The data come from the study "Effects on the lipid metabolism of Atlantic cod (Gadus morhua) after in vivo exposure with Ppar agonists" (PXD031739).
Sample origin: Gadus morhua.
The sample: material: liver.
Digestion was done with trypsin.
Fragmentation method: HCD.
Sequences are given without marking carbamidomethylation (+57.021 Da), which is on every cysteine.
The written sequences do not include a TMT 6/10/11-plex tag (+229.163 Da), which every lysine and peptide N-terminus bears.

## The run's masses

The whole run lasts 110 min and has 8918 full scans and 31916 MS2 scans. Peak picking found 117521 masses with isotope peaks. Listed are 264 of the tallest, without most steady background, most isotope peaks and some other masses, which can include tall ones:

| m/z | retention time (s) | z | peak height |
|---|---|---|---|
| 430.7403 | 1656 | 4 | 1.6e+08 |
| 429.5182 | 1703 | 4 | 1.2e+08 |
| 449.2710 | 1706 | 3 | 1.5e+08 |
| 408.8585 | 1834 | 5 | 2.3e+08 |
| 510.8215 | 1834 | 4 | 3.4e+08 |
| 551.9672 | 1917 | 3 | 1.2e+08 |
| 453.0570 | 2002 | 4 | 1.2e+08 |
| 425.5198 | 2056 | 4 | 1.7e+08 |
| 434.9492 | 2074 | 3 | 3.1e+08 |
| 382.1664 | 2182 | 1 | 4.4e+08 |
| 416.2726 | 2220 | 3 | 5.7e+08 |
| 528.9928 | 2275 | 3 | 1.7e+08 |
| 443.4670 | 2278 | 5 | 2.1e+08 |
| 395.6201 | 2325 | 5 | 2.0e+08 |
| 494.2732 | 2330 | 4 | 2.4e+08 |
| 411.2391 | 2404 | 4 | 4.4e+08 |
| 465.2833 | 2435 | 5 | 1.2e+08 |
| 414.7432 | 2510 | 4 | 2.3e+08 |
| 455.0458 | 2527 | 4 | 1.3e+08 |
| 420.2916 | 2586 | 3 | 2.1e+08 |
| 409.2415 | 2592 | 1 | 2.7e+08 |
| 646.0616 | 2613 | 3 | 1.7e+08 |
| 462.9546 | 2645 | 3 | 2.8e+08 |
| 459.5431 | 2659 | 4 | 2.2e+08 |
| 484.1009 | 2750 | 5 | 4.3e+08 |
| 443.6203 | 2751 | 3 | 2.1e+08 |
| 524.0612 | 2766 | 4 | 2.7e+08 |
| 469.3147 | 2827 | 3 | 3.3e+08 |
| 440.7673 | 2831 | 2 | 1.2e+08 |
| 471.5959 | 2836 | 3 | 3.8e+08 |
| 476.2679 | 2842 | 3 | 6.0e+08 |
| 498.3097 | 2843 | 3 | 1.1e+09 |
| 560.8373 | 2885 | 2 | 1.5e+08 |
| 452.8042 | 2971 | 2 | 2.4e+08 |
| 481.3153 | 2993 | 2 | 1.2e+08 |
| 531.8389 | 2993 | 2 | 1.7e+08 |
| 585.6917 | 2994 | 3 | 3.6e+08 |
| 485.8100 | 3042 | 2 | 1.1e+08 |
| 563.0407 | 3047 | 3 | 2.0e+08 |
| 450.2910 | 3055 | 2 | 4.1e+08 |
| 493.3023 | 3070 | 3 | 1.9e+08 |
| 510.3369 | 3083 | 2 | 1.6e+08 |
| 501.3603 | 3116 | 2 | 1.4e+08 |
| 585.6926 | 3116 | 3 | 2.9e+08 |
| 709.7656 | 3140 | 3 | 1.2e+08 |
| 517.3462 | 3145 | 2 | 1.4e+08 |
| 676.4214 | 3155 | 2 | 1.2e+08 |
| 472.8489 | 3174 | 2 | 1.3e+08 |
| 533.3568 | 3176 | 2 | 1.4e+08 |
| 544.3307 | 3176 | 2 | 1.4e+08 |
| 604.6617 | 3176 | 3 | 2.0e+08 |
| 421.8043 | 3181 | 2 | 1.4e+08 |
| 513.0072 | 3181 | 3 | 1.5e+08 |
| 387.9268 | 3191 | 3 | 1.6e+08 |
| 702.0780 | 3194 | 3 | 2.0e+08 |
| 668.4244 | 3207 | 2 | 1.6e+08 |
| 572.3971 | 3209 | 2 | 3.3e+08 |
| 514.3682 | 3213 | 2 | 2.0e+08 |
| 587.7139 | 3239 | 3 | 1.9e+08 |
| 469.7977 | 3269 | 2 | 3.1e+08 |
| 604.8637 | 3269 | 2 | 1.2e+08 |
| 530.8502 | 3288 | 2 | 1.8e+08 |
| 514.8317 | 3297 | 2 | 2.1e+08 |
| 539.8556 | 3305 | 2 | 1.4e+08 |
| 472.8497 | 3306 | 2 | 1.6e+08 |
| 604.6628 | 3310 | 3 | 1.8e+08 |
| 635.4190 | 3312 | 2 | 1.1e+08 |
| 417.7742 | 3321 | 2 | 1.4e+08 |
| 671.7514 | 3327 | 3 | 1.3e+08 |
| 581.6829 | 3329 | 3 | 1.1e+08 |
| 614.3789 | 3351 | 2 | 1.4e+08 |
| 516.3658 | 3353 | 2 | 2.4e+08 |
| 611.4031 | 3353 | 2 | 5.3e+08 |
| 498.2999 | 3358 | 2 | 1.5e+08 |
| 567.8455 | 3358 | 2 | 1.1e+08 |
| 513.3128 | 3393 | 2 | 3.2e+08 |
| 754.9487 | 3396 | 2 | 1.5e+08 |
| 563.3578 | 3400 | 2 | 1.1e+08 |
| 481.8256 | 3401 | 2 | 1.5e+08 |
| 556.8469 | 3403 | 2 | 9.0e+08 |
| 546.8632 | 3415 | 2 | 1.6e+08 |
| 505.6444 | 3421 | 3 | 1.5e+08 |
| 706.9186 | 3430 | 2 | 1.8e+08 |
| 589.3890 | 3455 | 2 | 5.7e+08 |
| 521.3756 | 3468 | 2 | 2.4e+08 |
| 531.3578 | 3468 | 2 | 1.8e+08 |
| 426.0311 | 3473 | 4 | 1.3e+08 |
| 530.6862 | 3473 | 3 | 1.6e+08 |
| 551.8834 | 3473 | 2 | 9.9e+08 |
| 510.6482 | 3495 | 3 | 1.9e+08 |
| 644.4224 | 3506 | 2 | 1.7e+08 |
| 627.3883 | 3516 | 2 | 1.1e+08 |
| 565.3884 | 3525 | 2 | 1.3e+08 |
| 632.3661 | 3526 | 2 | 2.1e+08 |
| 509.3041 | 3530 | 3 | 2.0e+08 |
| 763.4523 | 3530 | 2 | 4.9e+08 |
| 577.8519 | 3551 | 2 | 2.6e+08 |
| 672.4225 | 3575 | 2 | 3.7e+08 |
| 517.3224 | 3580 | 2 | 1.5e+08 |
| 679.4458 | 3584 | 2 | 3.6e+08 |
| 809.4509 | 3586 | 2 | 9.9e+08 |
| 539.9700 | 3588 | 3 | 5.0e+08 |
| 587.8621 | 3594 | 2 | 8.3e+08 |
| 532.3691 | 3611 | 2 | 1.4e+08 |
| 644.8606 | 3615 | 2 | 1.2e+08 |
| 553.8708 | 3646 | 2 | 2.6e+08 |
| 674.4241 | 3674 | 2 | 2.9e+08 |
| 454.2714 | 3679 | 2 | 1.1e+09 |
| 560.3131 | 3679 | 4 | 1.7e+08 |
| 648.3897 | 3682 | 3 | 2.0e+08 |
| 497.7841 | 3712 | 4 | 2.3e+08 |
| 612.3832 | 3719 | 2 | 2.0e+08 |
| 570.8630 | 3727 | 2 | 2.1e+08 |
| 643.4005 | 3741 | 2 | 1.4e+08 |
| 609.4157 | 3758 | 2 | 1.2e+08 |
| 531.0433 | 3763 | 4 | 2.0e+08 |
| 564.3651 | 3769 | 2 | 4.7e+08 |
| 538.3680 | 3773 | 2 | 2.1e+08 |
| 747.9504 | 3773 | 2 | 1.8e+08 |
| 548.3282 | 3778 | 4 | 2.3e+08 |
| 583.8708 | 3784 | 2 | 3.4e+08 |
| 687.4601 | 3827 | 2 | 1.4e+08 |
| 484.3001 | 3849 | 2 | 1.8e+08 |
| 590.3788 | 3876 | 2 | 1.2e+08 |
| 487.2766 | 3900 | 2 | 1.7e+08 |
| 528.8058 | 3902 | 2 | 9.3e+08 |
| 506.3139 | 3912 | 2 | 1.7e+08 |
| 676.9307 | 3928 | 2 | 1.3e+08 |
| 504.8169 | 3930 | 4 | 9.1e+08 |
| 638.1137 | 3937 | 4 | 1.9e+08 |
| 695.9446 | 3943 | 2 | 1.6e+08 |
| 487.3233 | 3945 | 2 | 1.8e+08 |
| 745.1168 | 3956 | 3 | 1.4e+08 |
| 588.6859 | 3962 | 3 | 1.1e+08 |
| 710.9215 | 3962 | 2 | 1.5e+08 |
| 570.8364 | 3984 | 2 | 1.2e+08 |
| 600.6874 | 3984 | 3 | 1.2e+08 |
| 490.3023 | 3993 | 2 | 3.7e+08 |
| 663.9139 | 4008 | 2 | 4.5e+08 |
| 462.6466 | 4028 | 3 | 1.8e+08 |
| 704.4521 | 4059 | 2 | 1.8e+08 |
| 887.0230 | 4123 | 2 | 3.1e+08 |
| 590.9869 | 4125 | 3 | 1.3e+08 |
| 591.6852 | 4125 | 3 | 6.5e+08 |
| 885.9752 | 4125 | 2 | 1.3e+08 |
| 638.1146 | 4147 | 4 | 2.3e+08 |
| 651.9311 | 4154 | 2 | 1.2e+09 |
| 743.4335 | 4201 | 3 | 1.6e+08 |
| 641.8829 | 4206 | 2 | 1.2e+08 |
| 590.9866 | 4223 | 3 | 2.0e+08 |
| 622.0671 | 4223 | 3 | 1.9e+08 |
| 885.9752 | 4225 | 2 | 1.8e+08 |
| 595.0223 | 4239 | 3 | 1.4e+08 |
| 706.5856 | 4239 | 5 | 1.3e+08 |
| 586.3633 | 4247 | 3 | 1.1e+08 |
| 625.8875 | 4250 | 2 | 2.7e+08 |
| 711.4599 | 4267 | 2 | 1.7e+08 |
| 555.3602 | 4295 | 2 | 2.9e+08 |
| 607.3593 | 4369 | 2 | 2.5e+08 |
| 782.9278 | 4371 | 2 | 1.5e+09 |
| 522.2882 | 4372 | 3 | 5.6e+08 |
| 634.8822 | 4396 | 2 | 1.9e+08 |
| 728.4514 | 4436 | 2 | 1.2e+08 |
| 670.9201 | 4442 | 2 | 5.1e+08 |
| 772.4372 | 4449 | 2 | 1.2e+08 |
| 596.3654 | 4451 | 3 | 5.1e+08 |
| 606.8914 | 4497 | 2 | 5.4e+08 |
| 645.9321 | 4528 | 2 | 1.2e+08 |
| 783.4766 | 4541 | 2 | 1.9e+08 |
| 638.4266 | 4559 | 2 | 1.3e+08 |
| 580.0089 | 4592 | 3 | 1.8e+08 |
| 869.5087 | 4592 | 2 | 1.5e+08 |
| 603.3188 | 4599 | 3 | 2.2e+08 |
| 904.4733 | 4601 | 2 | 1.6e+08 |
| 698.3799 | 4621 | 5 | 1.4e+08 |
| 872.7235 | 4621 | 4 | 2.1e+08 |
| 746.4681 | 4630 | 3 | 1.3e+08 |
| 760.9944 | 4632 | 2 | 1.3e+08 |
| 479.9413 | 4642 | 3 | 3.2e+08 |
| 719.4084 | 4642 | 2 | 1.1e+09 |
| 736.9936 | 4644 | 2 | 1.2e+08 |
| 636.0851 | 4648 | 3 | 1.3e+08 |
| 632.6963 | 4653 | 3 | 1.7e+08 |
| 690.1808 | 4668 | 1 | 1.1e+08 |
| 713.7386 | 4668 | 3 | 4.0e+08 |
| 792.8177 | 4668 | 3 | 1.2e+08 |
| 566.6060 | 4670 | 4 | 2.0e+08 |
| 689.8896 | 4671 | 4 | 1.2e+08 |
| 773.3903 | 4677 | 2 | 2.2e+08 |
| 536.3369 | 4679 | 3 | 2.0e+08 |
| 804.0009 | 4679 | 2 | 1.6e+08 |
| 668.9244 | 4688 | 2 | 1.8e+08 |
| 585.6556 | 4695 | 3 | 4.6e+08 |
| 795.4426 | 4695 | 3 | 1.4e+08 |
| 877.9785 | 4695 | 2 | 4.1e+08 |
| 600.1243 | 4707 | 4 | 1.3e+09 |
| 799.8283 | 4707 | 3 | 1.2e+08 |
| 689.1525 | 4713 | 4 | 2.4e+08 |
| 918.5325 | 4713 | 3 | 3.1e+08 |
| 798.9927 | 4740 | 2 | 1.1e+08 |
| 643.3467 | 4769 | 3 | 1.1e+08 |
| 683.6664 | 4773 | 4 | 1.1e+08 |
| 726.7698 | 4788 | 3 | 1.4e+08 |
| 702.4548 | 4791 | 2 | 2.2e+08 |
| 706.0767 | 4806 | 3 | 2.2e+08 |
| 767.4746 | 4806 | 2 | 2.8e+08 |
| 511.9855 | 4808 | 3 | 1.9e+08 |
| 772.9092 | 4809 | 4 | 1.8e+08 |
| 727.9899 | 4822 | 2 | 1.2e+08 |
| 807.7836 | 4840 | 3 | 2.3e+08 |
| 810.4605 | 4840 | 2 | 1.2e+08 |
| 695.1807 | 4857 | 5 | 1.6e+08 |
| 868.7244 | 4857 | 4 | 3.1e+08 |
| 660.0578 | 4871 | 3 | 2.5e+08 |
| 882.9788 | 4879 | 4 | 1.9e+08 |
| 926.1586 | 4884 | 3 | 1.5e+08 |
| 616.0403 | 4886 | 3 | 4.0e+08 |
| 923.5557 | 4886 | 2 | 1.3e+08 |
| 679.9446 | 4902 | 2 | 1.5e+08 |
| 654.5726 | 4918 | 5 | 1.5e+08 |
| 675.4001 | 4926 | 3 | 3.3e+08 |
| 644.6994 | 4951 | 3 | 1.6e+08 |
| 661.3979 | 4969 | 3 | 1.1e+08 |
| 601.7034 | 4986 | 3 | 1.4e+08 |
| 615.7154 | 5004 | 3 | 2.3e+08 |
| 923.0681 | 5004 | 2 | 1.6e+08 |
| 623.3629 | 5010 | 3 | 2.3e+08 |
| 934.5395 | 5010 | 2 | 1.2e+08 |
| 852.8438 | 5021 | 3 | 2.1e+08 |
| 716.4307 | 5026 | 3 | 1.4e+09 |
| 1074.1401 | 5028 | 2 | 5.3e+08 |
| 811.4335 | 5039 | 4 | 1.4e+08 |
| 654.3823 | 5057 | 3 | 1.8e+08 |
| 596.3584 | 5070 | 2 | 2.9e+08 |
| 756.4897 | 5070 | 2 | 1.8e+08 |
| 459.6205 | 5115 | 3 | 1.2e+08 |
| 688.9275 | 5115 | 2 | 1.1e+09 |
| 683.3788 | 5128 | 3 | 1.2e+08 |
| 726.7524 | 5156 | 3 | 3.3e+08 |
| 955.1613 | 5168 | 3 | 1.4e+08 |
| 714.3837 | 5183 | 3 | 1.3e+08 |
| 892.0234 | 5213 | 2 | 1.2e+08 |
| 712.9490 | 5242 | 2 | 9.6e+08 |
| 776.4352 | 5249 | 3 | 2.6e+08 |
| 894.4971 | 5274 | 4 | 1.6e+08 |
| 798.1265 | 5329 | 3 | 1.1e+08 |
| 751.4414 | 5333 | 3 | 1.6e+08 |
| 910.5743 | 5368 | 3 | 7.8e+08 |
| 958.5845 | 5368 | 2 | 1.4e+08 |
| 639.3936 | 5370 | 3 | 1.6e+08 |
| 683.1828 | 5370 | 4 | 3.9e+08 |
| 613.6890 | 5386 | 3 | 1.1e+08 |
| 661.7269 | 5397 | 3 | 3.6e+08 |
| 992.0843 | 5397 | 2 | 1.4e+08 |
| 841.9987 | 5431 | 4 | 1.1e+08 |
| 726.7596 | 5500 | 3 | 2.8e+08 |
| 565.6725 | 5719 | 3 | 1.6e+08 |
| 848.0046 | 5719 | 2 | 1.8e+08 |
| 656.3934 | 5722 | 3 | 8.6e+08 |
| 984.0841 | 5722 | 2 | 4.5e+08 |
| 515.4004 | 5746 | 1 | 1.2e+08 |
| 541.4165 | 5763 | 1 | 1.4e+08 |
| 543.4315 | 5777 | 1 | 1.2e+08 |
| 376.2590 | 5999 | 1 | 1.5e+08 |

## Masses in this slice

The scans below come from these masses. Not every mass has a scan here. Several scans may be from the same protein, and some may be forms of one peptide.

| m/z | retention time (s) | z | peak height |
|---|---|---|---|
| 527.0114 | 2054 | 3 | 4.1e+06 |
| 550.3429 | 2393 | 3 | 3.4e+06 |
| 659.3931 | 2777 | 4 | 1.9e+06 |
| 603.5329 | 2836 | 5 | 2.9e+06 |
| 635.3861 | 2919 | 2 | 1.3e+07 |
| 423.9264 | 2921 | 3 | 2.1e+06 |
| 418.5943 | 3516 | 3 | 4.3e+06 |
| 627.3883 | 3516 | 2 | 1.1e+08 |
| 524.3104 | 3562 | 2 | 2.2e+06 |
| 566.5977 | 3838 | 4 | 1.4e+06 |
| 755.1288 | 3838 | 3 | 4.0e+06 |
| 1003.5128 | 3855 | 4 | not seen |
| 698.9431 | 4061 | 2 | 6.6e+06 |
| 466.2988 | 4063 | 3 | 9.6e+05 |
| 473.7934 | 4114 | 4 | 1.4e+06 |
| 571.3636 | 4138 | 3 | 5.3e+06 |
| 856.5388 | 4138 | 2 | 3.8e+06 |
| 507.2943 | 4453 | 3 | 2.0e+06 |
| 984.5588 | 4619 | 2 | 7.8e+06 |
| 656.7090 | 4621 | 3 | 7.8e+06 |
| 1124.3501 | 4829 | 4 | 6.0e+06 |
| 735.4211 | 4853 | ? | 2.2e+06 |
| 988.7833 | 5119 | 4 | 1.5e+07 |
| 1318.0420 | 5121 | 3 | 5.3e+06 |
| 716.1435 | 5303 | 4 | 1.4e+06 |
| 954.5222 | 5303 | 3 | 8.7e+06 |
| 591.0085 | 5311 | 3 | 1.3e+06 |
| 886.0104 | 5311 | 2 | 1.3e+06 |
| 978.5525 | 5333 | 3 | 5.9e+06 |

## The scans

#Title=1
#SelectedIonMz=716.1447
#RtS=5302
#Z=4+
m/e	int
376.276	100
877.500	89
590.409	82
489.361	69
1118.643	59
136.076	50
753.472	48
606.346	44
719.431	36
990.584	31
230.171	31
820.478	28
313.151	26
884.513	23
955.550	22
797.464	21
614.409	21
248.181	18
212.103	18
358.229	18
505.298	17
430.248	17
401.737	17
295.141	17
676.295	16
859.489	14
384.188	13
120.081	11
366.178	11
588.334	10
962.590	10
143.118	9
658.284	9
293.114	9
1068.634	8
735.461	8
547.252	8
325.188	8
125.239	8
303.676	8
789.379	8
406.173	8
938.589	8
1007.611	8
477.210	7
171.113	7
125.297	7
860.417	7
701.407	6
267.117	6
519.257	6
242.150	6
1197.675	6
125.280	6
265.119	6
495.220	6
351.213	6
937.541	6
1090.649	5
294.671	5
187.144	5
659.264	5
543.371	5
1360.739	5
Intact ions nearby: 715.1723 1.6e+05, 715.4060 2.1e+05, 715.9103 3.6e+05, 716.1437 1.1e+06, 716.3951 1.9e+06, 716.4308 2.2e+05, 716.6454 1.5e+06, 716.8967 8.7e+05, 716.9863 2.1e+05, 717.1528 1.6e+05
Fragment matches:
120.08 → F immonium
136.08 → Y immonium
143.12 → internal GL-CO
171.11 → internal GL
212.10 → internal PN
230.17 → tag ion
242.15 → internal LQ
265.12 → internal YT
293.11 → internal YE
295.14 → internal PNT-H2O
313.15 → internal PNT
358.23 → b1
376.28 → y1
384.19 → internal PNTA
489.36 → y2
505.30 → b2
547.25 → internal PNTAY
588.33 → b3-H2O
590.41 → y3
606.35 → b3
676.30 → internal PNTAYE
719.43 → b4
735.46 → y4-H2O
753.47 → y4
820.48 → b5
859.49 → b6-H2O
877.50 → b6
884.51 → y5
937.54 → y6-H2O
955.55 → y6
962.59 → a7
990.58 → b7
1068.63 → y7
1090.65 → a8
1118.64 → b8
1197.68 → y8
1360.74 → y9
Best match: QFTLTGLQPNTAYEIAMYTLK
Probability correct: 0.99
Source protein: Fibronectin (fn1b, A0A8C5B5P3)

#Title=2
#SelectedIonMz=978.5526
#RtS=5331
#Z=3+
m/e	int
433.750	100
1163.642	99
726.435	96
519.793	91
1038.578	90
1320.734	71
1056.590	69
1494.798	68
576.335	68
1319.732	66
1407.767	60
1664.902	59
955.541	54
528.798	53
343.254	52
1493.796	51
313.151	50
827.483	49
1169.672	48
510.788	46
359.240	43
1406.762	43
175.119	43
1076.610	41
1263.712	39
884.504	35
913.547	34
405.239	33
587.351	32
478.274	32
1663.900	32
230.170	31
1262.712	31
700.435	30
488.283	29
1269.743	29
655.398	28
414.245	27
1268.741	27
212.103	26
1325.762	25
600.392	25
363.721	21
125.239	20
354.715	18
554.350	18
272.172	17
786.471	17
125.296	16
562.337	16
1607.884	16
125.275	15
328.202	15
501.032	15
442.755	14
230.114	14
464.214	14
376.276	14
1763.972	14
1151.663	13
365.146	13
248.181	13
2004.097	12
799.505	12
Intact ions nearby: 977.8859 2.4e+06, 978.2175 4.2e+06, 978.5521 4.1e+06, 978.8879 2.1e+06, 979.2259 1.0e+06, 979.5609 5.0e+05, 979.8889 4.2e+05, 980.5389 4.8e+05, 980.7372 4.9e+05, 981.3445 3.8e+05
Fragment matches:
175.12 → y1
212.10 → internal PN
230.11 → internal ATG
230.17 → tag ion
313.15 → internal PNT
343.25 → b1
359.24 → y3
365.15 → internal SYN
464.21 → internal VSYN
488.28 → y4
554.35 → b3
587.35 → y5
655.40 → b4
700.44 → y6
726.44 → b5
799.51 → y7
827.48 → b6
884.50 → b7
913.55 → y8
955.54 → b8
1038.58 → b9-H2O
1056.59 → b9
1076.61 → y9
1151.66 → b10-H2O
1163.64 → y10
1169.67 → b10
1262.71 → y11
1263.71 → y11 isotope
1268.74 → b11
1269.74 → b11 isotope
1319.73 → y12
1320.73 → y12 isotope
1325.76 → b12
1406.76 → y13
1407.77 → y13 isotope
1493.80 → y14
1494.80 → y14 isotope
1663.90 → y16
1664.90 → y16 isotope
Best match: LPNTATGATLVGLSSGVSYNVIVEALR with an M+2 precursor
Probability correct: 0.99
Source protein: Fibronectin (fn1b, A0A8C5B5P3)

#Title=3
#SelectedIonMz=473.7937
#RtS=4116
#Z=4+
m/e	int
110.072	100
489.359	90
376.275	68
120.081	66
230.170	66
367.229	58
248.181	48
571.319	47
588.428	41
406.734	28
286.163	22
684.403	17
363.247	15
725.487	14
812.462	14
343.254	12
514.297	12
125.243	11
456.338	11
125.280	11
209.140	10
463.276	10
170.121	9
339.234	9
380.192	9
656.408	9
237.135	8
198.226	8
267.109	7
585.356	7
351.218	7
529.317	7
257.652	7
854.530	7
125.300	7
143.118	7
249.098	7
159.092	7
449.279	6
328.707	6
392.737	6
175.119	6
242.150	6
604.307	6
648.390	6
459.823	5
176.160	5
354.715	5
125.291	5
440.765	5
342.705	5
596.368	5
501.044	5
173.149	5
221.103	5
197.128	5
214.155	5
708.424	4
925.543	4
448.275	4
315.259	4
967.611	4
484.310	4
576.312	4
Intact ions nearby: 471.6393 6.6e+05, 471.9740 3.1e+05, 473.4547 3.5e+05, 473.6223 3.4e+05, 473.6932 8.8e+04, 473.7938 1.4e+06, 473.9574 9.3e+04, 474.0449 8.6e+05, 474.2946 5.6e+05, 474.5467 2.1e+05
Fragment matches:
110.07 → H immonium
120.08 → F immonium
209.14 → internal HV-CO
214.16 → internal LQ-CO
230.17 → tag ion
237.14 → internal HV
242.15 → internal LQ
249.10 → internal EH-H2O
257.65 → b2++
267.11 → internal EH
286.16 → b3++
339.23 → a1
342.71 → b4++
363.25 → y4++
367.23 → b1
376.28 → y1
380.19 → internal LEH
406.73 → b5++
463.28 → b6++
484.31 → y6++
489.36 → y2
514.30 → b2
571.32 → b3
588.43 → y3
596.37 → y8-NH3++
656.41 → a4
684.40 → b4
725.49 → y4
812.46 → b5
854.53 → y5
925.54 → b6
967.61 → y6
Best match: HFGLQILEHVIK
Probability correct: 0.99
Source protein: Importin N-terminal domain-containing protein (xpo5, A0A8C5AQ60)

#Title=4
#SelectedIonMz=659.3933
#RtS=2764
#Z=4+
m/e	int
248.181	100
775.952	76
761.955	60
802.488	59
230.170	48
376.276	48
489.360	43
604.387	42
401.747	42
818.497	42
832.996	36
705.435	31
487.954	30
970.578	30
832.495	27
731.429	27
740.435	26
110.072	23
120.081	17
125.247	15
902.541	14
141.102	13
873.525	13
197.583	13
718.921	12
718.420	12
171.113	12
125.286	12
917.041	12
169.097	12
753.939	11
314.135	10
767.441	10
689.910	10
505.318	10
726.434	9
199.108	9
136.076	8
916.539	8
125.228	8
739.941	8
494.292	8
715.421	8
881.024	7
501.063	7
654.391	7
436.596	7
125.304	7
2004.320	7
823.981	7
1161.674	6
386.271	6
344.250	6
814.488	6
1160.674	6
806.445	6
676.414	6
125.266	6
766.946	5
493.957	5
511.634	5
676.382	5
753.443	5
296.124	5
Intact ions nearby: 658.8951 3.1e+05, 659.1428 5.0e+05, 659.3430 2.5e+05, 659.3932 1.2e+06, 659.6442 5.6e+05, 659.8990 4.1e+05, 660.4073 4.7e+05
Fragment matches:
141.10 → internal PA-CO
169.10 → internal PA
171.11 → internal PT-CO
199.11 → internal PT
230.17 → tag ion
296.12 → internal PTD-H2O
314.14 → internal PTD
376.28 → y1
386.27 → b1
401.75 → y5++
436.60 → b10+++
489.36 → y2
493.96 → b12+++
494.29 → b12+++ isotope
604.39 → y3
654.39 → b10++
689.91 → b11++
705.44 → y4
718.92 → y12-H2O++
731.43 → b12-H2O++
740.44 → b12++
766.95 → b13-H2O++
767.44 → b13-NH3++
775.95 → b13++
802.49 → y5
823.98 → b14-NH3++
832.50 → b14++
833.00 → b14++ isotope
873.53 → y6
881.02 → b15++
916.54 → b16++
917.04 → b16++ isotope
970.58 → y7
Best match: RPSRPLVGSQATAIPAPTDLK with an M+1 precursor
Probability correct: 0.99
Source protein: Fibronectin (fn1b, A0A8C5B5P3)

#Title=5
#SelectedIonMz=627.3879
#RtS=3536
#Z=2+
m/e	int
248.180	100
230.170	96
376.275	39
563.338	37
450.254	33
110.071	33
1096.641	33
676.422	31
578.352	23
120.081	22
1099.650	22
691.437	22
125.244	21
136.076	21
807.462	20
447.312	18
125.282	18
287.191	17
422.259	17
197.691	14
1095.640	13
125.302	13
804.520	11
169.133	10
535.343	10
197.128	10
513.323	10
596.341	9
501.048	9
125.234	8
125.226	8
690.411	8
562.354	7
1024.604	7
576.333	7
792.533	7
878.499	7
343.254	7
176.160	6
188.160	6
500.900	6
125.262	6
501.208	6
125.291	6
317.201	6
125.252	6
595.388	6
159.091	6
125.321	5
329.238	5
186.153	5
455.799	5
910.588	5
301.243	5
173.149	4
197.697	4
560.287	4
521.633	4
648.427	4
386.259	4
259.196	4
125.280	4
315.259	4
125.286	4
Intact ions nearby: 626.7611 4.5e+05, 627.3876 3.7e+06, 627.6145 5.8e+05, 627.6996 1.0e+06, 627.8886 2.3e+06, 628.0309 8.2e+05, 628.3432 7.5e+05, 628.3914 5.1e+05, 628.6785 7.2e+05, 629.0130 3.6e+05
Fragment matches:
136.08 → Y immonium
230.17 → tag ion
259.20 → a1
287.19 → b1
376.28 → y1
422.26 → a2
447.31 → y2
450.25 → b2
535.34 → a3
563.34 → b3
578.35 → y3
648.43 → a4
676.42 → b4
691.44 → y4
804.52 → y5
807.46 → b5
878.50 → b6
Best match: GYILMAK
Probability correct: 0.99
Source protein: Cathepsin La (ctsla, A0A8C4ZK46)

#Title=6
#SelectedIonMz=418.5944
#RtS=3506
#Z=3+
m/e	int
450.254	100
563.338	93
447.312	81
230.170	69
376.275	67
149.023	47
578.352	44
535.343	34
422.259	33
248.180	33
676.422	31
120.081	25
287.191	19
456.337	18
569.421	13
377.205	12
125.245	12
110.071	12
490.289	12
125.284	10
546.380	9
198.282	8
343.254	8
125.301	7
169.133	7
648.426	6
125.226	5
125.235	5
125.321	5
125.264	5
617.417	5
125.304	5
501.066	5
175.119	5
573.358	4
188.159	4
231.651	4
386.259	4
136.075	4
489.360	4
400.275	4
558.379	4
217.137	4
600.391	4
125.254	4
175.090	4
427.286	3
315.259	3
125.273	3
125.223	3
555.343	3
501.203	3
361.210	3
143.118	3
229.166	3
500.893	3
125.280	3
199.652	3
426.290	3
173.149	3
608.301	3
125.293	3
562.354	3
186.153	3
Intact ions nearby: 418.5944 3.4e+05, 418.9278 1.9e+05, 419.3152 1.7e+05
Same neutral mass as scan 5, in a different charge state and at about the same time. Shared peaks include that scan's b1, b2, b3, b4, y1, y2 and y3.
Fragment matches:
136.08 → Y immonium
230.17 → tag ion
287.19 → b1
376.28 → y1
422.26 → a2
447.31 → y2
450.25 → b2
535.34 → a3
563.34 → b3
578.35 → y3
648.43 → a4
676.42 → b4
Best match: GYILMAK
Probability correct: 0.98
Source protein: Cathepsin La (ctsla, A0A8C4ZK46)

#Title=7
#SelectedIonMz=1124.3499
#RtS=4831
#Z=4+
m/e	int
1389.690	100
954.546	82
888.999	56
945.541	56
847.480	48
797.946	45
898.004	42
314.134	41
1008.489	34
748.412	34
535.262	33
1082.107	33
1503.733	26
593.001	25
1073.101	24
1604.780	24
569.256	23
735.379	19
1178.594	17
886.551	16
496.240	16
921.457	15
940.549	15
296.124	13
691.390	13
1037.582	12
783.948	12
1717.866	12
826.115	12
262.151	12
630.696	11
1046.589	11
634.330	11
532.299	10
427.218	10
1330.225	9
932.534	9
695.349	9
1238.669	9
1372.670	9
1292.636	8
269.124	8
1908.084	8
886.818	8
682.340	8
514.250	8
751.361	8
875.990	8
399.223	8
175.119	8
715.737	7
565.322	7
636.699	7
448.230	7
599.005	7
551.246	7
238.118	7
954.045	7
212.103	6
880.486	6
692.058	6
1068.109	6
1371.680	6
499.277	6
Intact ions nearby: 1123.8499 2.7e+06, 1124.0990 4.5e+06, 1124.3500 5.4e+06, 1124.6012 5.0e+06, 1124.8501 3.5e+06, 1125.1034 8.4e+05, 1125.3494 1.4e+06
Fragment matches:
175.12 → y1
212.10 → internal NP
262.15 → y2
269.12 → internal PNG
296.12 → internal PTD-H2O
314.13 → internal PTD
399.22 → internal TLPS
427.22 → internal PTDL
448.23 → y3
496.24 → y8-NH3++
499.28 → b9+++
514.25 → internal PTDLS
532.30 → b10+++
535.26 → y4
565.32 → b11+++
569.26 → internal PSAPTD
599.01 → b12+++
634.33 → y5
636.70 → b13+++
691.39 → b8++
695.35 → y12++
735.38 → y6
748.41 → b9++
797.95 → b10++
826.12 → b19+++
847.48 → b11++
886.55 → b4
889.00 → b12-H2O++
898.00 → b12++
921.46 → y7
945.54 → b13-H2O++
954.55 → b13++
1008.49 → y8
1037.58 → b15-H2O++
1046.59 → b15++
1073.10 → b16-H2O++
1082.11 → b16++
1178.59 → y10
1238.67 → b19++
1292.64 → y11
1330.23 → b21-NH3++
1371.68 → y12-H2O
1372.67 → y12-NH3
1389.69 → y12
1503.73 → y13
1604.78 → y14
1717.87 → y15
1908.08 → b13
Best match: NQGKPFNHNVVTLPSAPTDLSVLTNPNGLSWTVSWSR with an M+2 precursor
Probability correct: 0.99
Source protein: Fibronectin (fn1b, A0A8C5B5P3)

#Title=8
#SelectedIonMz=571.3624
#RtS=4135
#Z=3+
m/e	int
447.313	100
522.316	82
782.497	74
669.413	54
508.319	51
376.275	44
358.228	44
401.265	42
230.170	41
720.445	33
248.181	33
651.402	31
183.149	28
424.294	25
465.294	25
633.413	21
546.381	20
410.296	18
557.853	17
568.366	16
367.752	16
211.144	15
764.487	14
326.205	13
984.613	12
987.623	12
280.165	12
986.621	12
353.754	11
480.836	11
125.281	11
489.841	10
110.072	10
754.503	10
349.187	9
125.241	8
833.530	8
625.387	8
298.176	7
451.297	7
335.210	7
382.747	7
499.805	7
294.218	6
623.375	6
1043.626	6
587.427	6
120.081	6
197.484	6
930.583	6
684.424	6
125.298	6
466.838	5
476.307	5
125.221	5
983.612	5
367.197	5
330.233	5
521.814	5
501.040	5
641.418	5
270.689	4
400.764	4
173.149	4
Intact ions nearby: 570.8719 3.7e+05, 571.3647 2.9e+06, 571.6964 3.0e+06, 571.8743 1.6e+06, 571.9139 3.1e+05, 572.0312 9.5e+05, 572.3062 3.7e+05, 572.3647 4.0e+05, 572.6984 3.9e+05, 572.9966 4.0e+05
Fragment matches:
183.15 → internal PL-CO
211.14 → internal PL
230.17 → tag ion
280.17 → internal PLS-H2O
298.18 → internal PLS
330.23 → a1
358.23 → b1
376.28 → y1
447.31 → y2
546.38 → y3
568.37 → b3
633.41 → y4
641.42 → a4
651.40 → b4-H2O
669.41 → b4
720.45 → y5
754.50 → a5
764.49 → b5-H2O
782.50 → b5
833.53 → y6
930.58 → y7
Best match: QPLTLPLSSVAK
Probability correct: 0.99
Source protein: Fibronectin (fn1b, A0A8C5B5P3)

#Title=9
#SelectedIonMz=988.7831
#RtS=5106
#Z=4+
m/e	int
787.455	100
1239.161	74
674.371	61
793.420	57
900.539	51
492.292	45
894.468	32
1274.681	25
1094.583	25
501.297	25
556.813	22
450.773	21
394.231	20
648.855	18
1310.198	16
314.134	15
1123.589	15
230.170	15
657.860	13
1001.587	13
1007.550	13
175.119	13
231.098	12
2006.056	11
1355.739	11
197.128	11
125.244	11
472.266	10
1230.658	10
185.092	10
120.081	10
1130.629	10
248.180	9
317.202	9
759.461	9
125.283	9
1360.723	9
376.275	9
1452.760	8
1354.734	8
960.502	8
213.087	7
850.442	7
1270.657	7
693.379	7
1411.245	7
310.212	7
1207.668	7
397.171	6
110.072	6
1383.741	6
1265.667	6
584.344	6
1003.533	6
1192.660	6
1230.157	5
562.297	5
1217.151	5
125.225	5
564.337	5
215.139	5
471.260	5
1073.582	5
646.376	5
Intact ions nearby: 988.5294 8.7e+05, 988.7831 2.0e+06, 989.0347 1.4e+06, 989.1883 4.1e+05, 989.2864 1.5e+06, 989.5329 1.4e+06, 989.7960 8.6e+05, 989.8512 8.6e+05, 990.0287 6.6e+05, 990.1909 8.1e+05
Fragment matches:
120.08 → F immonium
175.12 → y1
197.13 → internal IT-H2O
213.09 → internal TE-H2O
215.14 → internal IT
230.17 → tag ion
231.10 → internal TE
317.20 → b1
471.26 → internal PPYI
472.27 → internal PAFR
584.34 → internal PPYII
646.38 → a4
674.37 → b4
759.46 → a5
787.46 → b5
793.42 → y7
894.47 → y8
900.54 → b6
1001.59 → b7
1003.53 → y18++
1007.55 → y9
1094.58 → y10
1130.63 → b8
1207.67 → y11
1230.16 → y22-H2O++
1230.66 → y22-NH3++
1239.16 → y22++
1265.67 → y23-H2O++
1274.68 → y23++
1310.20 → y24++
1354.73 → y12
1355.74 → y12 isotope
1360.72 → y25++
1411.25 → y26++
2006.06 → y18
Best match: SPPYIITETTAAPAFRPPTNLEFLSLTPTSVSFR with an M+1 precursor
Probability correct: 0.99
Source protein: Fibronectin (fn1b, A0A8C5B5P3)

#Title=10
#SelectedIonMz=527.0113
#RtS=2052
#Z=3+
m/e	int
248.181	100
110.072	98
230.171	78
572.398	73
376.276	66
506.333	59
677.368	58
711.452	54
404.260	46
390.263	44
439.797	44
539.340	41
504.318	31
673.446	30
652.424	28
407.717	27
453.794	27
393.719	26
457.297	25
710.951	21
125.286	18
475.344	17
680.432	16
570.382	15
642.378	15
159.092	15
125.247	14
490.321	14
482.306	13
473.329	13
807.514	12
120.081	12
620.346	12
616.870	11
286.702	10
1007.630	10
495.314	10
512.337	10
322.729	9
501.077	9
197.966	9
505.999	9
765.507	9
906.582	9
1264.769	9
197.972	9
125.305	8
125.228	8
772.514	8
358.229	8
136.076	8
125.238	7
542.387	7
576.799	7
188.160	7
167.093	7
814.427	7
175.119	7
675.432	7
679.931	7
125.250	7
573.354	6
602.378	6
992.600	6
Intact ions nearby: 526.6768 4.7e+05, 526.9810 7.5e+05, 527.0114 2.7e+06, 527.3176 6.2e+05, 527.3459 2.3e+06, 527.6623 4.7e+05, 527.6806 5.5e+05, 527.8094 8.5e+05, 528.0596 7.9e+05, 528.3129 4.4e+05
Fragment matches:
136.08 → Y immonium
230.17 → tag ion
286.70 → y3++
322.73 → b2++
376.28 → y1
404.26 → b3++
453.79 → b4++
475.34 → y2
495.31 → b5-H2O++
504.32 → b5++
572.40 → y3
602.38 → b7++
673.45 → y4
772.51 → y5
807.51 → b3
906.58 → b4
992.60 → y7
1007.63 → b5
Best match: KGYVTPVK
Probability correct: 0.99
Source protein: Cathepsin La (ctsla, A0A8C4ZK46)

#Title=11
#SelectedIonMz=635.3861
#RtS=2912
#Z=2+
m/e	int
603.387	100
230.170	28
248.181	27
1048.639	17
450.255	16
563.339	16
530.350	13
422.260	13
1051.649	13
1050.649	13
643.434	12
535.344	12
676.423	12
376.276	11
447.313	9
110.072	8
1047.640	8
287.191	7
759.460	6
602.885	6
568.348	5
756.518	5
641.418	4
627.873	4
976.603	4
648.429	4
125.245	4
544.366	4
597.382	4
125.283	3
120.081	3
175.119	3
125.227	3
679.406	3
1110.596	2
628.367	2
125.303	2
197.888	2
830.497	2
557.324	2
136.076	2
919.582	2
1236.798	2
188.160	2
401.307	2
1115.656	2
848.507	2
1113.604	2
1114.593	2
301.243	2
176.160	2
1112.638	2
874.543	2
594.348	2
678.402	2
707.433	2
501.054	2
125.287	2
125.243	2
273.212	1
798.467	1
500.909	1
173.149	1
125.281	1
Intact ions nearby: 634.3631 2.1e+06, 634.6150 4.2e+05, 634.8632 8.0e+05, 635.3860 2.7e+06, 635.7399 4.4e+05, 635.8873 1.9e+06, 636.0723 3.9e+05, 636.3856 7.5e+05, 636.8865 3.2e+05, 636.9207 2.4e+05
Against scan 6, this peptide measures about 16.00 Da heavier. The peaks in common include that scan's b1, b2, b3, b4, y1 and y2. Moved by the same mass: that scan's y3 to 594.35.
Fragment matches:
136.08 → Y immonium
230.17 → tag ion
287.19 → b1
376.28 → y1
422.26 → a2
447.31 → y2
450.26 → b2
530.35 → y3-CH4SO
535.34 → a3
563.34 → b3
594.35 → y3
603.39 → parent-CH4SO++
643.43 → y4-CH4SO
648.43 → a4
676.42 → b4
707.43 → y4
756.52 → y5-CH4SO
759.46 → b5-CH4SO
830.50 → b6-CH4SO
919.58 → y6-CH4SO
Best match: GYILM[Oxidation]AK
Probability correct: 0.99
Source protein: Cathepsin La (ctsla, A0A8C4ZK46)

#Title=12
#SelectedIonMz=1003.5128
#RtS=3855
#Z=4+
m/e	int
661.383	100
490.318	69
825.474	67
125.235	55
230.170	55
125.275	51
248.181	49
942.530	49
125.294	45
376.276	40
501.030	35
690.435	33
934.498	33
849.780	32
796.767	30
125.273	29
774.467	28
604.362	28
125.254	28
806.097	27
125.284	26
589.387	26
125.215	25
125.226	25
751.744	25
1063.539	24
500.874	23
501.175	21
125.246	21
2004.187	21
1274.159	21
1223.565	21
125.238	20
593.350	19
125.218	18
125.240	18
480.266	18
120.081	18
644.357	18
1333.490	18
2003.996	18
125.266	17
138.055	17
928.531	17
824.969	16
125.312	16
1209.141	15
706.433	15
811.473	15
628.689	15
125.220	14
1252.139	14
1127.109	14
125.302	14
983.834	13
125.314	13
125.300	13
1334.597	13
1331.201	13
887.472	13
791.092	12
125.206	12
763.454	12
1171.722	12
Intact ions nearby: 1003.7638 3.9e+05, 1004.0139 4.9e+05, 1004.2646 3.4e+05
Fragment matches:
230.17 → tag ion
376.28 → y1
480.27 → b2
490.32 → y2
593.35 → b3
604.36 → y3
628.69 → b12+++
644.36 → y4-NH3
661.38 → y4
706.43 → b4
751.74 → b16+++
763.45 → b5
774.47 → y5
806.10 → b17+++
825.47 → b10++
849.78 → b18+++
887.47 → b19+++
934.50 → y6
942.53 → b12++
1063.54 → y7
1127.11 → b16++
1223.57 → y8
1274.16 → b18++
1334.60 → y9-NH3
Best match: SYLIGNTWQKPHPTGNYMLQCECLGNNK
Probability correct: 0.99
Source protein: Fibronectin (fn1b, A0A8C5B5P3)

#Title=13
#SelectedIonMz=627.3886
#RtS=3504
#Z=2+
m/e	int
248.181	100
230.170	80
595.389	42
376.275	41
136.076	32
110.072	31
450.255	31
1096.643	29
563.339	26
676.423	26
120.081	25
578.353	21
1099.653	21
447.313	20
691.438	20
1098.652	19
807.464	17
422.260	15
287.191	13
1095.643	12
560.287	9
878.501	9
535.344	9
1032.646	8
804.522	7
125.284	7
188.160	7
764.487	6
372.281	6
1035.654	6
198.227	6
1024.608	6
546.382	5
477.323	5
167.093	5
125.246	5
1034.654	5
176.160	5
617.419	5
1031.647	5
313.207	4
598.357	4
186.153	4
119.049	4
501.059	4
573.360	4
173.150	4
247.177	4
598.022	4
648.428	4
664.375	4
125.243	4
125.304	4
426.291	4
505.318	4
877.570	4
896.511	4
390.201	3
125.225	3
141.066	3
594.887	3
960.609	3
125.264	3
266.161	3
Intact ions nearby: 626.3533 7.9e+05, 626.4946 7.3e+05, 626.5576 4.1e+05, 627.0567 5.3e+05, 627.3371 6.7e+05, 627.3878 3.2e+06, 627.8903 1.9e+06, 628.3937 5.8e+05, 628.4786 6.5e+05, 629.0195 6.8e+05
Same neutral mass as scan 6, in a different charge state and at about the same time. Recurring here: scan 6's b1, b2, b3, b4, y1, y2 and y3.
Fragment matches:
136.08 → Y immonium
230.17 → tag ion
287.19 → b1
376.28 → y1
422.26 → a2
447.31 → y2
450.26 → b2
535.34 → a3
563.34 → b3
578.35 → y3
648.43 → a4
676.42 → b4
691.44 → y4
804.52 → y5
807.46 → b5
878.50 → b6
Best match: GYILMAK
Probability correct: 0.99
Source protein: Cathepsin La (ctsla, A0A8C4ZK46)

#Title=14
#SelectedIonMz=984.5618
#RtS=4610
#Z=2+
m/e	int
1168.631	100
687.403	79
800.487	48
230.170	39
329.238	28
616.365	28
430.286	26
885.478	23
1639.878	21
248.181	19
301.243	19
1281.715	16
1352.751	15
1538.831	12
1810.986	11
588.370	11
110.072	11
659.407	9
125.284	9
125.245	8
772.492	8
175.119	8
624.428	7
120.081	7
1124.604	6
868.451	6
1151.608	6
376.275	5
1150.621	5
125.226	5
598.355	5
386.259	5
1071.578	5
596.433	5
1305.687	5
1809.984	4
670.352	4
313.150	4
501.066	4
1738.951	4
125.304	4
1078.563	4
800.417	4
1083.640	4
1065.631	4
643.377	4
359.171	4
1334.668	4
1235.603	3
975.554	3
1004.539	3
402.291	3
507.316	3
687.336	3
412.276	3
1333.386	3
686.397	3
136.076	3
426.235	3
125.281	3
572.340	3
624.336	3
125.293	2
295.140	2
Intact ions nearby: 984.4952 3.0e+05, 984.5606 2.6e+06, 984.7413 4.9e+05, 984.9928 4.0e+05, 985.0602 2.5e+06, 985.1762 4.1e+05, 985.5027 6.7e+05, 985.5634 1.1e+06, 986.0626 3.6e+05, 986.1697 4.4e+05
Fragment matches:
175.12 → y1
230.17 → tag ion
295.14 → internal PSQ-H2O
301.24 → a1
313.15 → internal PSQ
329.24 → b1
359.17 → internal TWA
402.29 → a2
412.28 → b2-H2O
426.24 → internal PSQI
430.29 → b2
588.37 → a3
598.36 → b3-H2O
616.37 → b3
624.34 → internal PTPSQI
659.41 → a4
670.35 → y6-NH3
687.40 → b4
772.49 → a5
800.49 → b5
868.45 → y8-NH3
885.48 → y8
975.55 → parent-H2O++
1065.63 → b8-H2O
1071.58 → y10
1083.64 → b8
1150.62 → y11-H2O
1151.61 → y11-NH3
1168.63 → y11
1352.75 → y13
1538.83 → y14
1639.88 → y15
Best match: VTWAIPSVPTPSQISR
Probability correct: 0.99
Source protein: Fibronectin (fn1b, A0A8C5B5P3)

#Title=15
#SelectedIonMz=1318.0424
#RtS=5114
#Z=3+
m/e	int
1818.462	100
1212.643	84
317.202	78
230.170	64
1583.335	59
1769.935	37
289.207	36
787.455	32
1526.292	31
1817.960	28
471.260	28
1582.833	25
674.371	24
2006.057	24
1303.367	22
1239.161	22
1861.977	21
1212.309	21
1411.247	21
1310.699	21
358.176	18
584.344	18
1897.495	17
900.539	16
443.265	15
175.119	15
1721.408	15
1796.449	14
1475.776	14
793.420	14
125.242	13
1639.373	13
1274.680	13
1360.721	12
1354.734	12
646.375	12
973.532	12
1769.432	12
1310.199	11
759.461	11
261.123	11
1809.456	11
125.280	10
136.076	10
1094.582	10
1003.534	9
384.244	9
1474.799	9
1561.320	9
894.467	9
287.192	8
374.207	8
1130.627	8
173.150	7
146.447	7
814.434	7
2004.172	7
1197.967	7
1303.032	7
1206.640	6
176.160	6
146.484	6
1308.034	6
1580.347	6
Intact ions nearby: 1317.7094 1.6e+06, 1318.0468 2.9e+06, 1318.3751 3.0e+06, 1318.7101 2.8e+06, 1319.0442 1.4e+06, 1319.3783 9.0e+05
Fragment matches:
136.08 → Y immonium
175.12 → y1
230.17 → tag ion
261.12 → internal PY
289.21 → a1
317.20 → b1
358.18 → internal PPY
374.21 → internal PYI
471.26 → internal PPYI
584.34 → internal PPYII
646.38 → a4
674.37 → b4
759.46 → a5
787.46 → b5
793.42 → y7
894.47 → y8
900.54 → b6
973.53 → b16++
1003.53 → y18++
1094.58 → y10
1130.63 → b8
1212.31 → y33+++
1212.64 → y33+++ isotope
1239.16 → y22++
1274.68 → y23++
1310.20 → y24++
1310.70 → y24++ isotope
1354.73 → y12
1360.72 → y25++
1411.25 → y26++
1474.80 → b12
1475.78 → y27++
1526.29 → y28++
1582.83 → y29++
1583.34 → y29++ isotope
1639.37 → y30++
1769.43 → y32++
1769.94 → y32++ isotope
1809.46 → y33-NH3++
1817.96 → y33++
1818.46 → y33++ isotope
2006.06 → y18
Best match: SPPYIITETTAAPAFRPPTNLEFLSLTPTSVSFR with an M+1 precursor
Probability correct: 0.99
Source protein: Fibronectin (fn1b, A0A8C5B5P3)

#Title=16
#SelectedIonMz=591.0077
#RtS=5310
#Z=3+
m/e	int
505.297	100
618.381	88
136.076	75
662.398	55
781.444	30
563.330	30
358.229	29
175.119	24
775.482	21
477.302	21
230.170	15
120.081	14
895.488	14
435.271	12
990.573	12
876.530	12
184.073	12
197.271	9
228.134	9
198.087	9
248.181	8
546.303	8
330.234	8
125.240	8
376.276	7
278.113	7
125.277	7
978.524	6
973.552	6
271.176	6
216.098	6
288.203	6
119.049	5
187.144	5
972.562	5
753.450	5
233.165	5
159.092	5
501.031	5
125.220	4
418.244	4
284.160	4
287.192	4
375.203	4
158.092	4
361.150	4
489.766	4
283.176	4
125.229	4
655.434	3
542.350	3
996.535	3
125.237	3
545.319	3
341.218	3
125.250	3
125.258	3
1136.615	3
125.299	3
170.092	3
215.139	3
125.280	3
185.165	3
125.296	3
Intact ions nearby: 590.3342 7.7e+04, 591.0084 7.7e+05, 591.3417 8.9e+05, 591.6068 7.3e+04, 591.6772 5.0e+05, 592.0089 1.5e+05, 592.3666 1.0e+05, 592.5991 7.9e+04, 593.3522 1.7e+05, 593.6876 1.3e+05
Fragment matches:
120.08 → F immonium
136.08 → Y immonium
158.09 → y1-NH3
175.12 → y1
187.14 → internal TL-CO
198.09 → internal NT-H2O
215.14 → internal TL
216.10 → internal NT
228.13 → internal VQ
230.17 → tag ion
271.18 → y2-NH3
278.11 → internal YN
287.19 → b1
288.20 → y2
330.23 → a2
341.22 → internal LVQ
358.23 → b2
375.20 → internal VQF
418.24 → y3-NH3
435.27 → y3
477.30 → a3
505.30 → b3
545.32 → y4-H2O
546.30 → y4-NH3
563.33 → y4
618.38 → b4
662.40 → y5
753.45 → a5
775.48 → y6
781.44 → b5
876.53 → y7
895.49 → b6
972.56 → y8-H2O
973.55 → y8-NH3
978.52 → b7-H2O
990.57 → y8
996.54 → b7
1136.62 → y9-NH3
Best match: GAFIYNTLVQFIR
Probability correct: 0.99
Source protein: threonine--tRNA ligase (A0A8C5BV07)

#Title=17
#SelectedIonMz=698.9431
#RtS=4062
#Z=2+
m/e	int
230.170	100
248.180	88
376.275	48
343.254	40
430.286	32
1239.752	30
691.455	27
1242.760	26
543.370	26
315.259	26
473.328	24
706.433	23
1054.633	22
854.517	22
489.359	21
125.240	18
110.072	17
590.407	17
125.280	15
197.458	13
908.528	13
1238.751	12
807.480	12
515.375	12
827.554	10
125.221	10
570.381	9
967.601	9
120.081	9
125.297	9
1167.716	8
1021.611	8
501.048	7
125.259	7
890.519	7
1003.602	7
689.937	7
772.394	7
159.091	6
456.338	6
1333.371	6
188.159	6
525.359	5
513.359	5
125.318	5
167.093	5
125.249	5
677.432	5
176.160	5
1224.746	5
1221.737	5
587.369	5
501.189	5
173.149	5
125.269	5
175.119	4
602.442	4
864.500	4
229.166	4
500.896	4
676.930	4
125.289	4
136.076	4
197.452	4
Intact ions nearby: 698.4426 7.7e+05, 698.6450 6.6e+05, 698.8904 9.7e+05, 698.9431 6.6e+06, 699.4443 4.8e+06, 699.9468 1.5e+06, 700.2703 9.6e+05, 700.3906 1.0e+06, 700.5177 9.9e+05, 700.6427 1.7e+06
Fragment matches:
136.08 → Y immonium
230.17 → tag ion
315.26 → a1
343.25 → b1
376.28 → y1
430.29 → b2
489.36 → y2
515.38 → a3
525.36 → b3-H2O
543.37 → b3
590.41 → y3
689.94 → parent-H2O++
691.46 → y4
706.43 → b4
807.48 → b5
854.52 → y5
890.52 → b6-H2O
908.53 → b6
967.60 → y6
1003.60 → b7-H2O
1021.61 → b7
1054.63 → y7
Best match: LSLYTTLK
Probability correct: 0.99
Source protein: threonine--tRNA ligase (A0A8C5BV07)

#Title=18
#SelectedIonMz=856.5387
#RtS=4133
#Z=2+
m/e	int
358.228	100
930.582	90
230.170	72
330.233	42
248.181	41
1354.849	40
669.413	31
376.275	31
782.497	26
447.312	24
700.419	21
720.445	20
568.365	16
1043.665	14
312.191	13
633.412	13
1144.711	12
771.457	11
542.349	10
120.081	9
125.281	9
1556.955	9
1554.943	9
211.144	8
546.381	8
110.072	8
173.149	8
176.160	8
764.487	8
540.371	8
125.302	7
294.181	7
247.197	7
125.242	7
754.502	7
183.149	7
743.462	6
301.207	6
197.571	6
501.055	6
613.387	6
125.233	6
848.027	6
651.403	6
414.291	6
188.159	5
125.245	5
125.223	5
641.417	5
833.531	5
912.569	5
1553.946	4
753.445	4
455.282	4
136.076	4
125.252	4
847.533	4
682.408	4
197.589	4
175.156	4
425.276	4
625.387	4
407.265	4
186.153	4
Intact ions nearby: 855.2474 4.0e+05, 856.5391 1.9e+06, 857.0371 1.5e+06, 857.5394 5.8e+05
Same neutral mass as scan 8, at another charge and at about the same time. Shared peaks include that scan's b5, y1, y2, y3, y4, y5, y6 and y7.
Fragment matches:
183.15 → internal PL-CO
211.14 → internal PL
230.17 → tag ion
294.18 → internal PLT-H2O
312.19 → internal PLT
330.23 → a1
358.23 → b1
376.28 → y1
425.28 → internal PLTL
447.31 → y2
455.28 → b2
540.37 → a3
546.38 → y3
568.37 → b3
633.41 → y4
641.42 → a4
651.40 → b4-H2O
669.41 → b4
720.45 → y5
754.50 → a5
764.49 → b5-H2O
782.50 → b5
833.53 → y6
847.53 → parent-H2O++
848.03 → parent-NH3++
912.57 → y7-H2O
930.58 → y7
1043.67 → y8
1144.71 → y9
1354.85 → y11
Best match: QPLTLPLSSVAK
Probability correct: 0.99
Source protein: Fibronectin (fn1b, A0A8C5B5P3)

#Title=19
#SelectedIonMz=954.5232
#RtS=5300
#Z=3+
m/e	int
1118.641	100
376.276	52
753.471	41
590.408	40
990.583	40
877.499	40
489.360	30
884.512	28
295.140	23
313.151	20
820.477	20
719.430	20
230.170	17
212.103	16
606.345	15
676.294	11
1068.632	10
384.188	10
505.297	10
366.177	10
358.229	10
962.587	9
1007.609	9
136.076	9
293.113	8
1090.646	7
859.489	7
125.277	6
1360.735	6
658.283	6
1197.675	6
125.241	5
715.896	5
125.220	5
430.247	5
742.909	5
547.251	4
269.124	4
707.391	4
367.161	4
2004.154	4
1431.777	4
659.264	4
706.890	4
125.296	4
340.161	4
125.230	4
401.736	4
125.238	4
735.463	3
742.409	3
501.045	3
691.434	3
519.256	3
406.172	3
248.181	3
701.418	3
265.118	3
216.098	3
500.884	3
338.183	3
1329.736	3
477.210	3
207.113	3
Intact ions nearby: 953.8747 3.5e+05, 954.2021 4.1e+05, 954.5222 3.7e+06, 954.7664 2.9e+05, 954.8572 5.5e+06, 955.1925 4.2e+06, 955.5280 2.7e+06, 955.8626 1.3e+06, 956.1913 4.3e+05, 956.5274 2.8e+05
The same neutral mass as scan 1, in a different charge state and at about the same time. Recurring here: scan 1's y1, y2, y3, y4, y5, y7, y8 and y9.
Fragment matches:
136.08 → Y immonium
212.10 → internal PN
216.10 → internal NT
230.17 → tag ion
265.12 → internal YT
293.11 → internal YE
295.14 → internal PNT-H2O
313.15 → internal PNT
340.16 → internal QPN
358.23 → b1
376.28 → y1
384.19 → internal PNTA
489.36 → y2
505.30 → b2
547.25 → internal PNTAY
590.41 → y3
606.35 → b3
676.29 → internal PNTAYE
691.43 → a4
701.42 → b4-H2O
707.39 → y10-H2O++
719.43 → b4
735.46 → y4-H2O
753.47 → y4
820.48 → b5
859.49 → b6-H2O
877.50 → b6
884.51 → y5
962.59 → a7
990.58 → b7
1068.63 → y7
1090.65 → a8
1118.64 → b8
1197.68 → y8
1329.74 → b10
1360.74 → y9
1431.78 → y10
Best match: QFTLTGLQPNTAYEIAMYTLK
Probability correct: 0.99
Source protein: Fibronectin (fn1b, A0A8C5B5P3)

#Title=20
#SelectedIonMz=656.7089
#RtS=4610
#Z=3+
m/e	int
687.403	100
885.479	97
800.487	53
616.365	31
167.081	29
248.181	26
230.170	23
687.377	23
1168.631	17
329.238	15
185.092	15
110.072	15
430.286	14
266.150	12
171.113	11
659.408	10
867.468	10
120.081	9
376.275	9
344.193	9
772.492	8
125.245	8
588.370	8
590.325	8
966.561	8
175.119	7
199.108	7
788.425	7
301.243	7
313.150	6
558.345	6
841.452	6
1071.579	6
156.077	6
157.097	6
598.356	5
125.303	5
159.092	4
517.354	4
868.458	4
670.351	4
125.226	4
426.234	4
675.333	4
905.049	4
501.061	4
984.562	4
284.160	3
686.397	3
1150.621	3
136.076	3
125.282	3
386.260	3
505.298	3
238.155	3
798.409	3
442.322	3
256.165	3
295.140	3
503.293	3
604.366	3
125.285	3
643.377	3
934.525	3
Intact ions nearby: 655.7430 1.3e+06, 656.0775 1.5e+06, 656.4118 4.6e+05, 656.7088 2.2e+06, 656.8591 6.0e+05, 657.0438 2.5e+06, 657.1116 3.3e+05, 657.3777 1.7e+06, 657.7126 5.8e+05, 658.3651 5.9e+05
The same neutral mass as scan 14, at another charge and at about the same time. Recurring here: scan 14's b2, b3, b4, b5, y1, y8, y10 and y11.
Fragment matches:
157.10 → internal PS-CO
159.09 → W immonium
167.08 → internal PS-H2O
171.11 → internal PT-CO
175.12 → y1
185.09 → internal PS
199.11 → internal PT
230.17 → tag ion
266.15 → internal PSV-H2O
284.16 → internal PSV
295.14 → internal PSQ-H2O
301.24 → a1
313.15 → internal PSQ
329.24 → b1
344.19 → y6++
426.23 → internal PSQI
430.29 → b2
503.29 → y4
588.37 → a3
590.33 → y5
598.36 → b3-H2O
616.37 → b3
659.41 → a4
670.35 → y6-NH3
687.38 → y6
687.40 → b4
772.49 → a5
788.43 → y7
800.49 → b5
867.47 → y8-H2O
868.46 → y8-NH3
885.48 → y8
966.56 → b7-H2O
984.56 → parent++
1071.58 → y10
1150.62 → y11-H2O
1168.63 → y11
Best match: VTWAIPSVPTPSQISR
Probability correct: 0.99
Source protein: Fibronectin (fn1b, A0A8C5B5P3)

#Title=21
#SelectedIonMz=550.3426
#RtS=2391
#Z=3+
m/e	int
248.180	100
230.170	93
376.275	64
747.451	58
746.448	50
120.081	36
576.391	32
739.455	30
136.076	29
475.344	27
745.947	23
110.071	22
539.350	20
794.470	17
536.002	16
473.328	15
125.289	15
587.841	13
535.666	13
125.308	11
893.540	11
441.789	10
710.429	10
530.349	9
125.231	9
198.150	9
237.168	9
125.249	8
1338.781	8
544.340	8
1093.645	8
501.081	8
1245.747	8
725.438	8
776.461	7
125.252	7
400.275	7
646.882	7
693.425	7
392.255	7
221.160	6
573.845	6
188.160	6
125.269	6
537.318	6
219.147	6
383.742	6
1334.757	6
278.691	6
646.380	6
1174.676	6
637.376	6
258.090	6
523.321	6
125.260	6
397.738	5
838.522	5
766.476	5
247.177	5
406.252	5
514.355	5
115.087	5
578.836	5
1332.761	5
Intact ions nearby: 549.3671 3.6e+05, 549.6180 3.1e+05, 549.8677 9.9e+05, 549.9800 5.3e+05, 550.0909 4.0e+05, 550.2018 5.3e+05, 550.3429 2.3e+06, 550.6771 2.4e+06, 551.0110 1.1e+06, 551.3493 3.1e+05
Fragment matches:
136.08 → Y immonium
230.17 → tag ion
278.69 → b3++
376.28 → y1
397.74 → b6-NH3++
400.28 → b2
406.25 → b6++
475.34 → y2
537.32 → b8++
539.35 → b3-NH3
544.34 → parent-H2O+++
576.39 → y3
578.84 → b9-H2O++
587.84 → b9++
637.38 → b10++
693.43 → b5-NH3
739.46 → y4
794.47 → b6-NH3
838.52 → y5
893.54 → b7-NH3
1093.65 → y8
1174.68 → b9
Best match: GLRPGTVYTVK
Probability correct: 0.99
Source protein: Fibronectin (fn1b, A0A8C5B5P3)

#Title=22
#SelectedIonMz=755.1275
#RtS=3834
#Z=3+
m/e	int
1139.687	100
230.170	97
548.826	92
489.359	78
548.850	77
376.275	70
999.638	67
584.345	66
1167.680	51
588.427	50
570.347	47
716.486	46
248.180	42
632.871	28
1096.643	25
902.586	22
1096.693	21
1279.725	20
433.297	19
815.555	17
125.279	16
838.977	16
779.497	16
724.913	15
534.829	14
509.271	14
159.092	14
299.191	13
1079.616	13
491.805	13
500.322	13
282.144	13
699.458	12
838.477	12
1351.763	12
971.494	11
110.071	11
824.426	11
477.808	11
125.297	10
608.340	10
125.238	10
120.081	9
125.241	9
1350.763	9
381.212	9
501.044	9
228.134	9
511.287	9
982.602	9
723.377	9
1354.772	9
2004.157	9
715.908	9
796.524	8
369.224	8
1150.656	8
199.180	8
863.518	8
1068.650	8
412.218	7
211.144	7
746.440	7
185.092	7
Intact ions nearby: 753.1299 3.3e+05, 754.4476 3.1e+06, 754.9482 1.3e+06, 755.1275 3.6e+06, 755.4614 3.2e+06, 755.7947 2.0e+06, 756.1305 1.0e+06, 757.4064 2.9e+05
Fragment matches:
159.09 → W immonium
185.09 → internal PS
211.14 → internal PI
228.13 → internal VQ
230.17 → tag ion
282.14 → internal PPS
376.28 → y1
381.21 → internal PPSV
412.22 → internal PSVQ
489.36 → y2
491.81 → b6++
500.32 → y7++
509.27 → internal PPSVQ
511.29 → internal PSVQV
548.83 → b7++
548.85 → y8++
584.35 → b8++
588.43 → y3
608.34 → internal PPSVQV
632.87 → b9++
699.46 → y4-NH3
715.91 → b11-H2O++
716.49 → y4
724.91 → b11++
779.50 → b5-NH3
796.52 → b5
815.56 → y5
838.48 → b13++
838.98 → b13++ isotope
902.59 → y6
982.60 → b6
999.64 → y7
1068.65 → a7
1079.62 → b7-NH3
1096.64 → b7
1096.69 → y8
1139.69 → a8
1150.66 → b8-NH3
1167.68 → b8
Best match: SRPILWNAPPSVQVIK
Probability correct: 0.99
Source protein: Fibronectin (fn1b, A0A8C5B5P3)

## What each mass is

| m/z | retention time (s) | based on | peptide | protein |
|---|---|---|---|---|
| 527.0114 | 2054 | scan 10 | KGYVTPVK | ctsla |
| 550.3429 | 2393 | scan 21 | GLRPGTVYTVK | fn1b |
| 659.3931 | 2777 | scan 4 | RPSRPLVGSQATAIPAPTDLK with an M+1 precursor | fn1b |
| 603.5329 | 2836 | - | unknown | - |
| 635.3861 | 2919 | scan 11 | GYILM[Oxidation]AK | ctsla |
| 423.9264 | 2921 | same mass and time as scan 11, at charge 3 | GYILM[Oxidation]AK | ctsla |
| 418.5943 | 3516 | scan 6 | GYILMAK | ctsla |
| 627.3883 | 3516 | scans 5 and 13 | GYILMAK | ctsla |
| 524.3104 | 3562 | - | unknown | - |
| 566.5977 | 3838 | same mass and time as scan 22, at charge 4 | SRPILWNAPPSVQVIK | fn1b |
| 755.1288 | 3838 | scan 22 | SRPILWNAPPSVQVIK | fn1b |
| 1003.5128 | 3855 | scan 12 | SYLIGNTWQKPHPTGNYMLQCECLGNNK | fn1b |
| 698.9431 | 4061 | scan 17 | LSLYTTLK | threonine--tRNA ligase (A0A8C5BV07) |
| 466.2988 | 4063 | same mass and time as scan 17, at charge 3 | LSLYTTLK | threonine--tRNA ligase (A0A8C5BV07) |
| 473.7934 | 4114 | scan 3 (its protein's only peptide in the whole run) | HFGLQILEHVIK | xpo5 (rests on one peptide) |
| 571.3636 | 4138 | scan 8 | QPLTLPLSSVAK | fn1b |
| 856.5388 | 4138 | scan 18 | QPLTLPLSSVAK | fn1b |
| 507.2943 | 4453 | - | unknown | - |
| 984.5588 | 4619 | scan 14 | VTWAIPSVPTPSQISR | fn1b |
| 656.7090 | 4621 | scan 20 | VTWAIPSVPTPSQISR | fn1b |
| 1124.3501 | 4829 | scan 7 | NQGKPFNHNVVTLPSAPTDLSVLTNPNGLSWTVSWSR with an M+2 precursor | fn1b |
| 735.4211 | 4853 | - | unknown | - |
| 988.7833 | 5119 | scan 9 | SPPYIITETTAAPAFRPPTNLEFLSLTPTSVSFR with an M+1 precursor | fn1b |
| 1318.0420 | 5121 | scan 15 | SPPYIITETTAAPAFRPPTNLEFLSLTPTSVSFR with an M+1 precursor | fn1b |
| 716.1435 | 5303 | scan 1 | QFTLTGLQPNTAYEIAMYTLK | fn1b |
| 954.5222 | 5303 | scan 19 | QFTLTGLQPNTAYEIAMYTLK | fn1b |
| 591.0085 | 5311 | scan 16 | GAFIYNTLVQFIR | threonine--tRNA ligase (A0A8C5BV07) |
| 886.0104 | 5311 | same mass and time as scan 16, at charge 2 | GAFIYNTLVQFIR | threonine--tRNA ligase (A0A8C5BV07) |
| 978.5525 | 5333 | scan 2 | LPNTATGATLVGLSSGVSYNVIVEALR with an M+2 precursor | fn1b |

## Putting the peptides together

- Scans 1, 2, 4, 7, 8, 9, 12, 14, 15, 18, 19, 20, 21 and 22: 10 peptides of Fibronectin (fn1b, A0A8C5B5P3). These scans cover residues 147-174, 627-642, 949-960, 1162-1198, 1380-1395, 1788-1798, 1806-1826, 1966-1986, 1991-2024 and 2224-2250 of its 2454 residues.
- Scans 5, 6, 10, 11 and 13: 2 peptides of Cathepsin La (ctsla, A0A8C4ZK46). These scans cover residues 125-132 and 321-327 of its 344 residues.
- Scans 16 and 17: 2 peptides of threonine--tRNA ligase (A0A8C5BV07). These scans cover residues 68-75 and 360-372 of its 782 residues.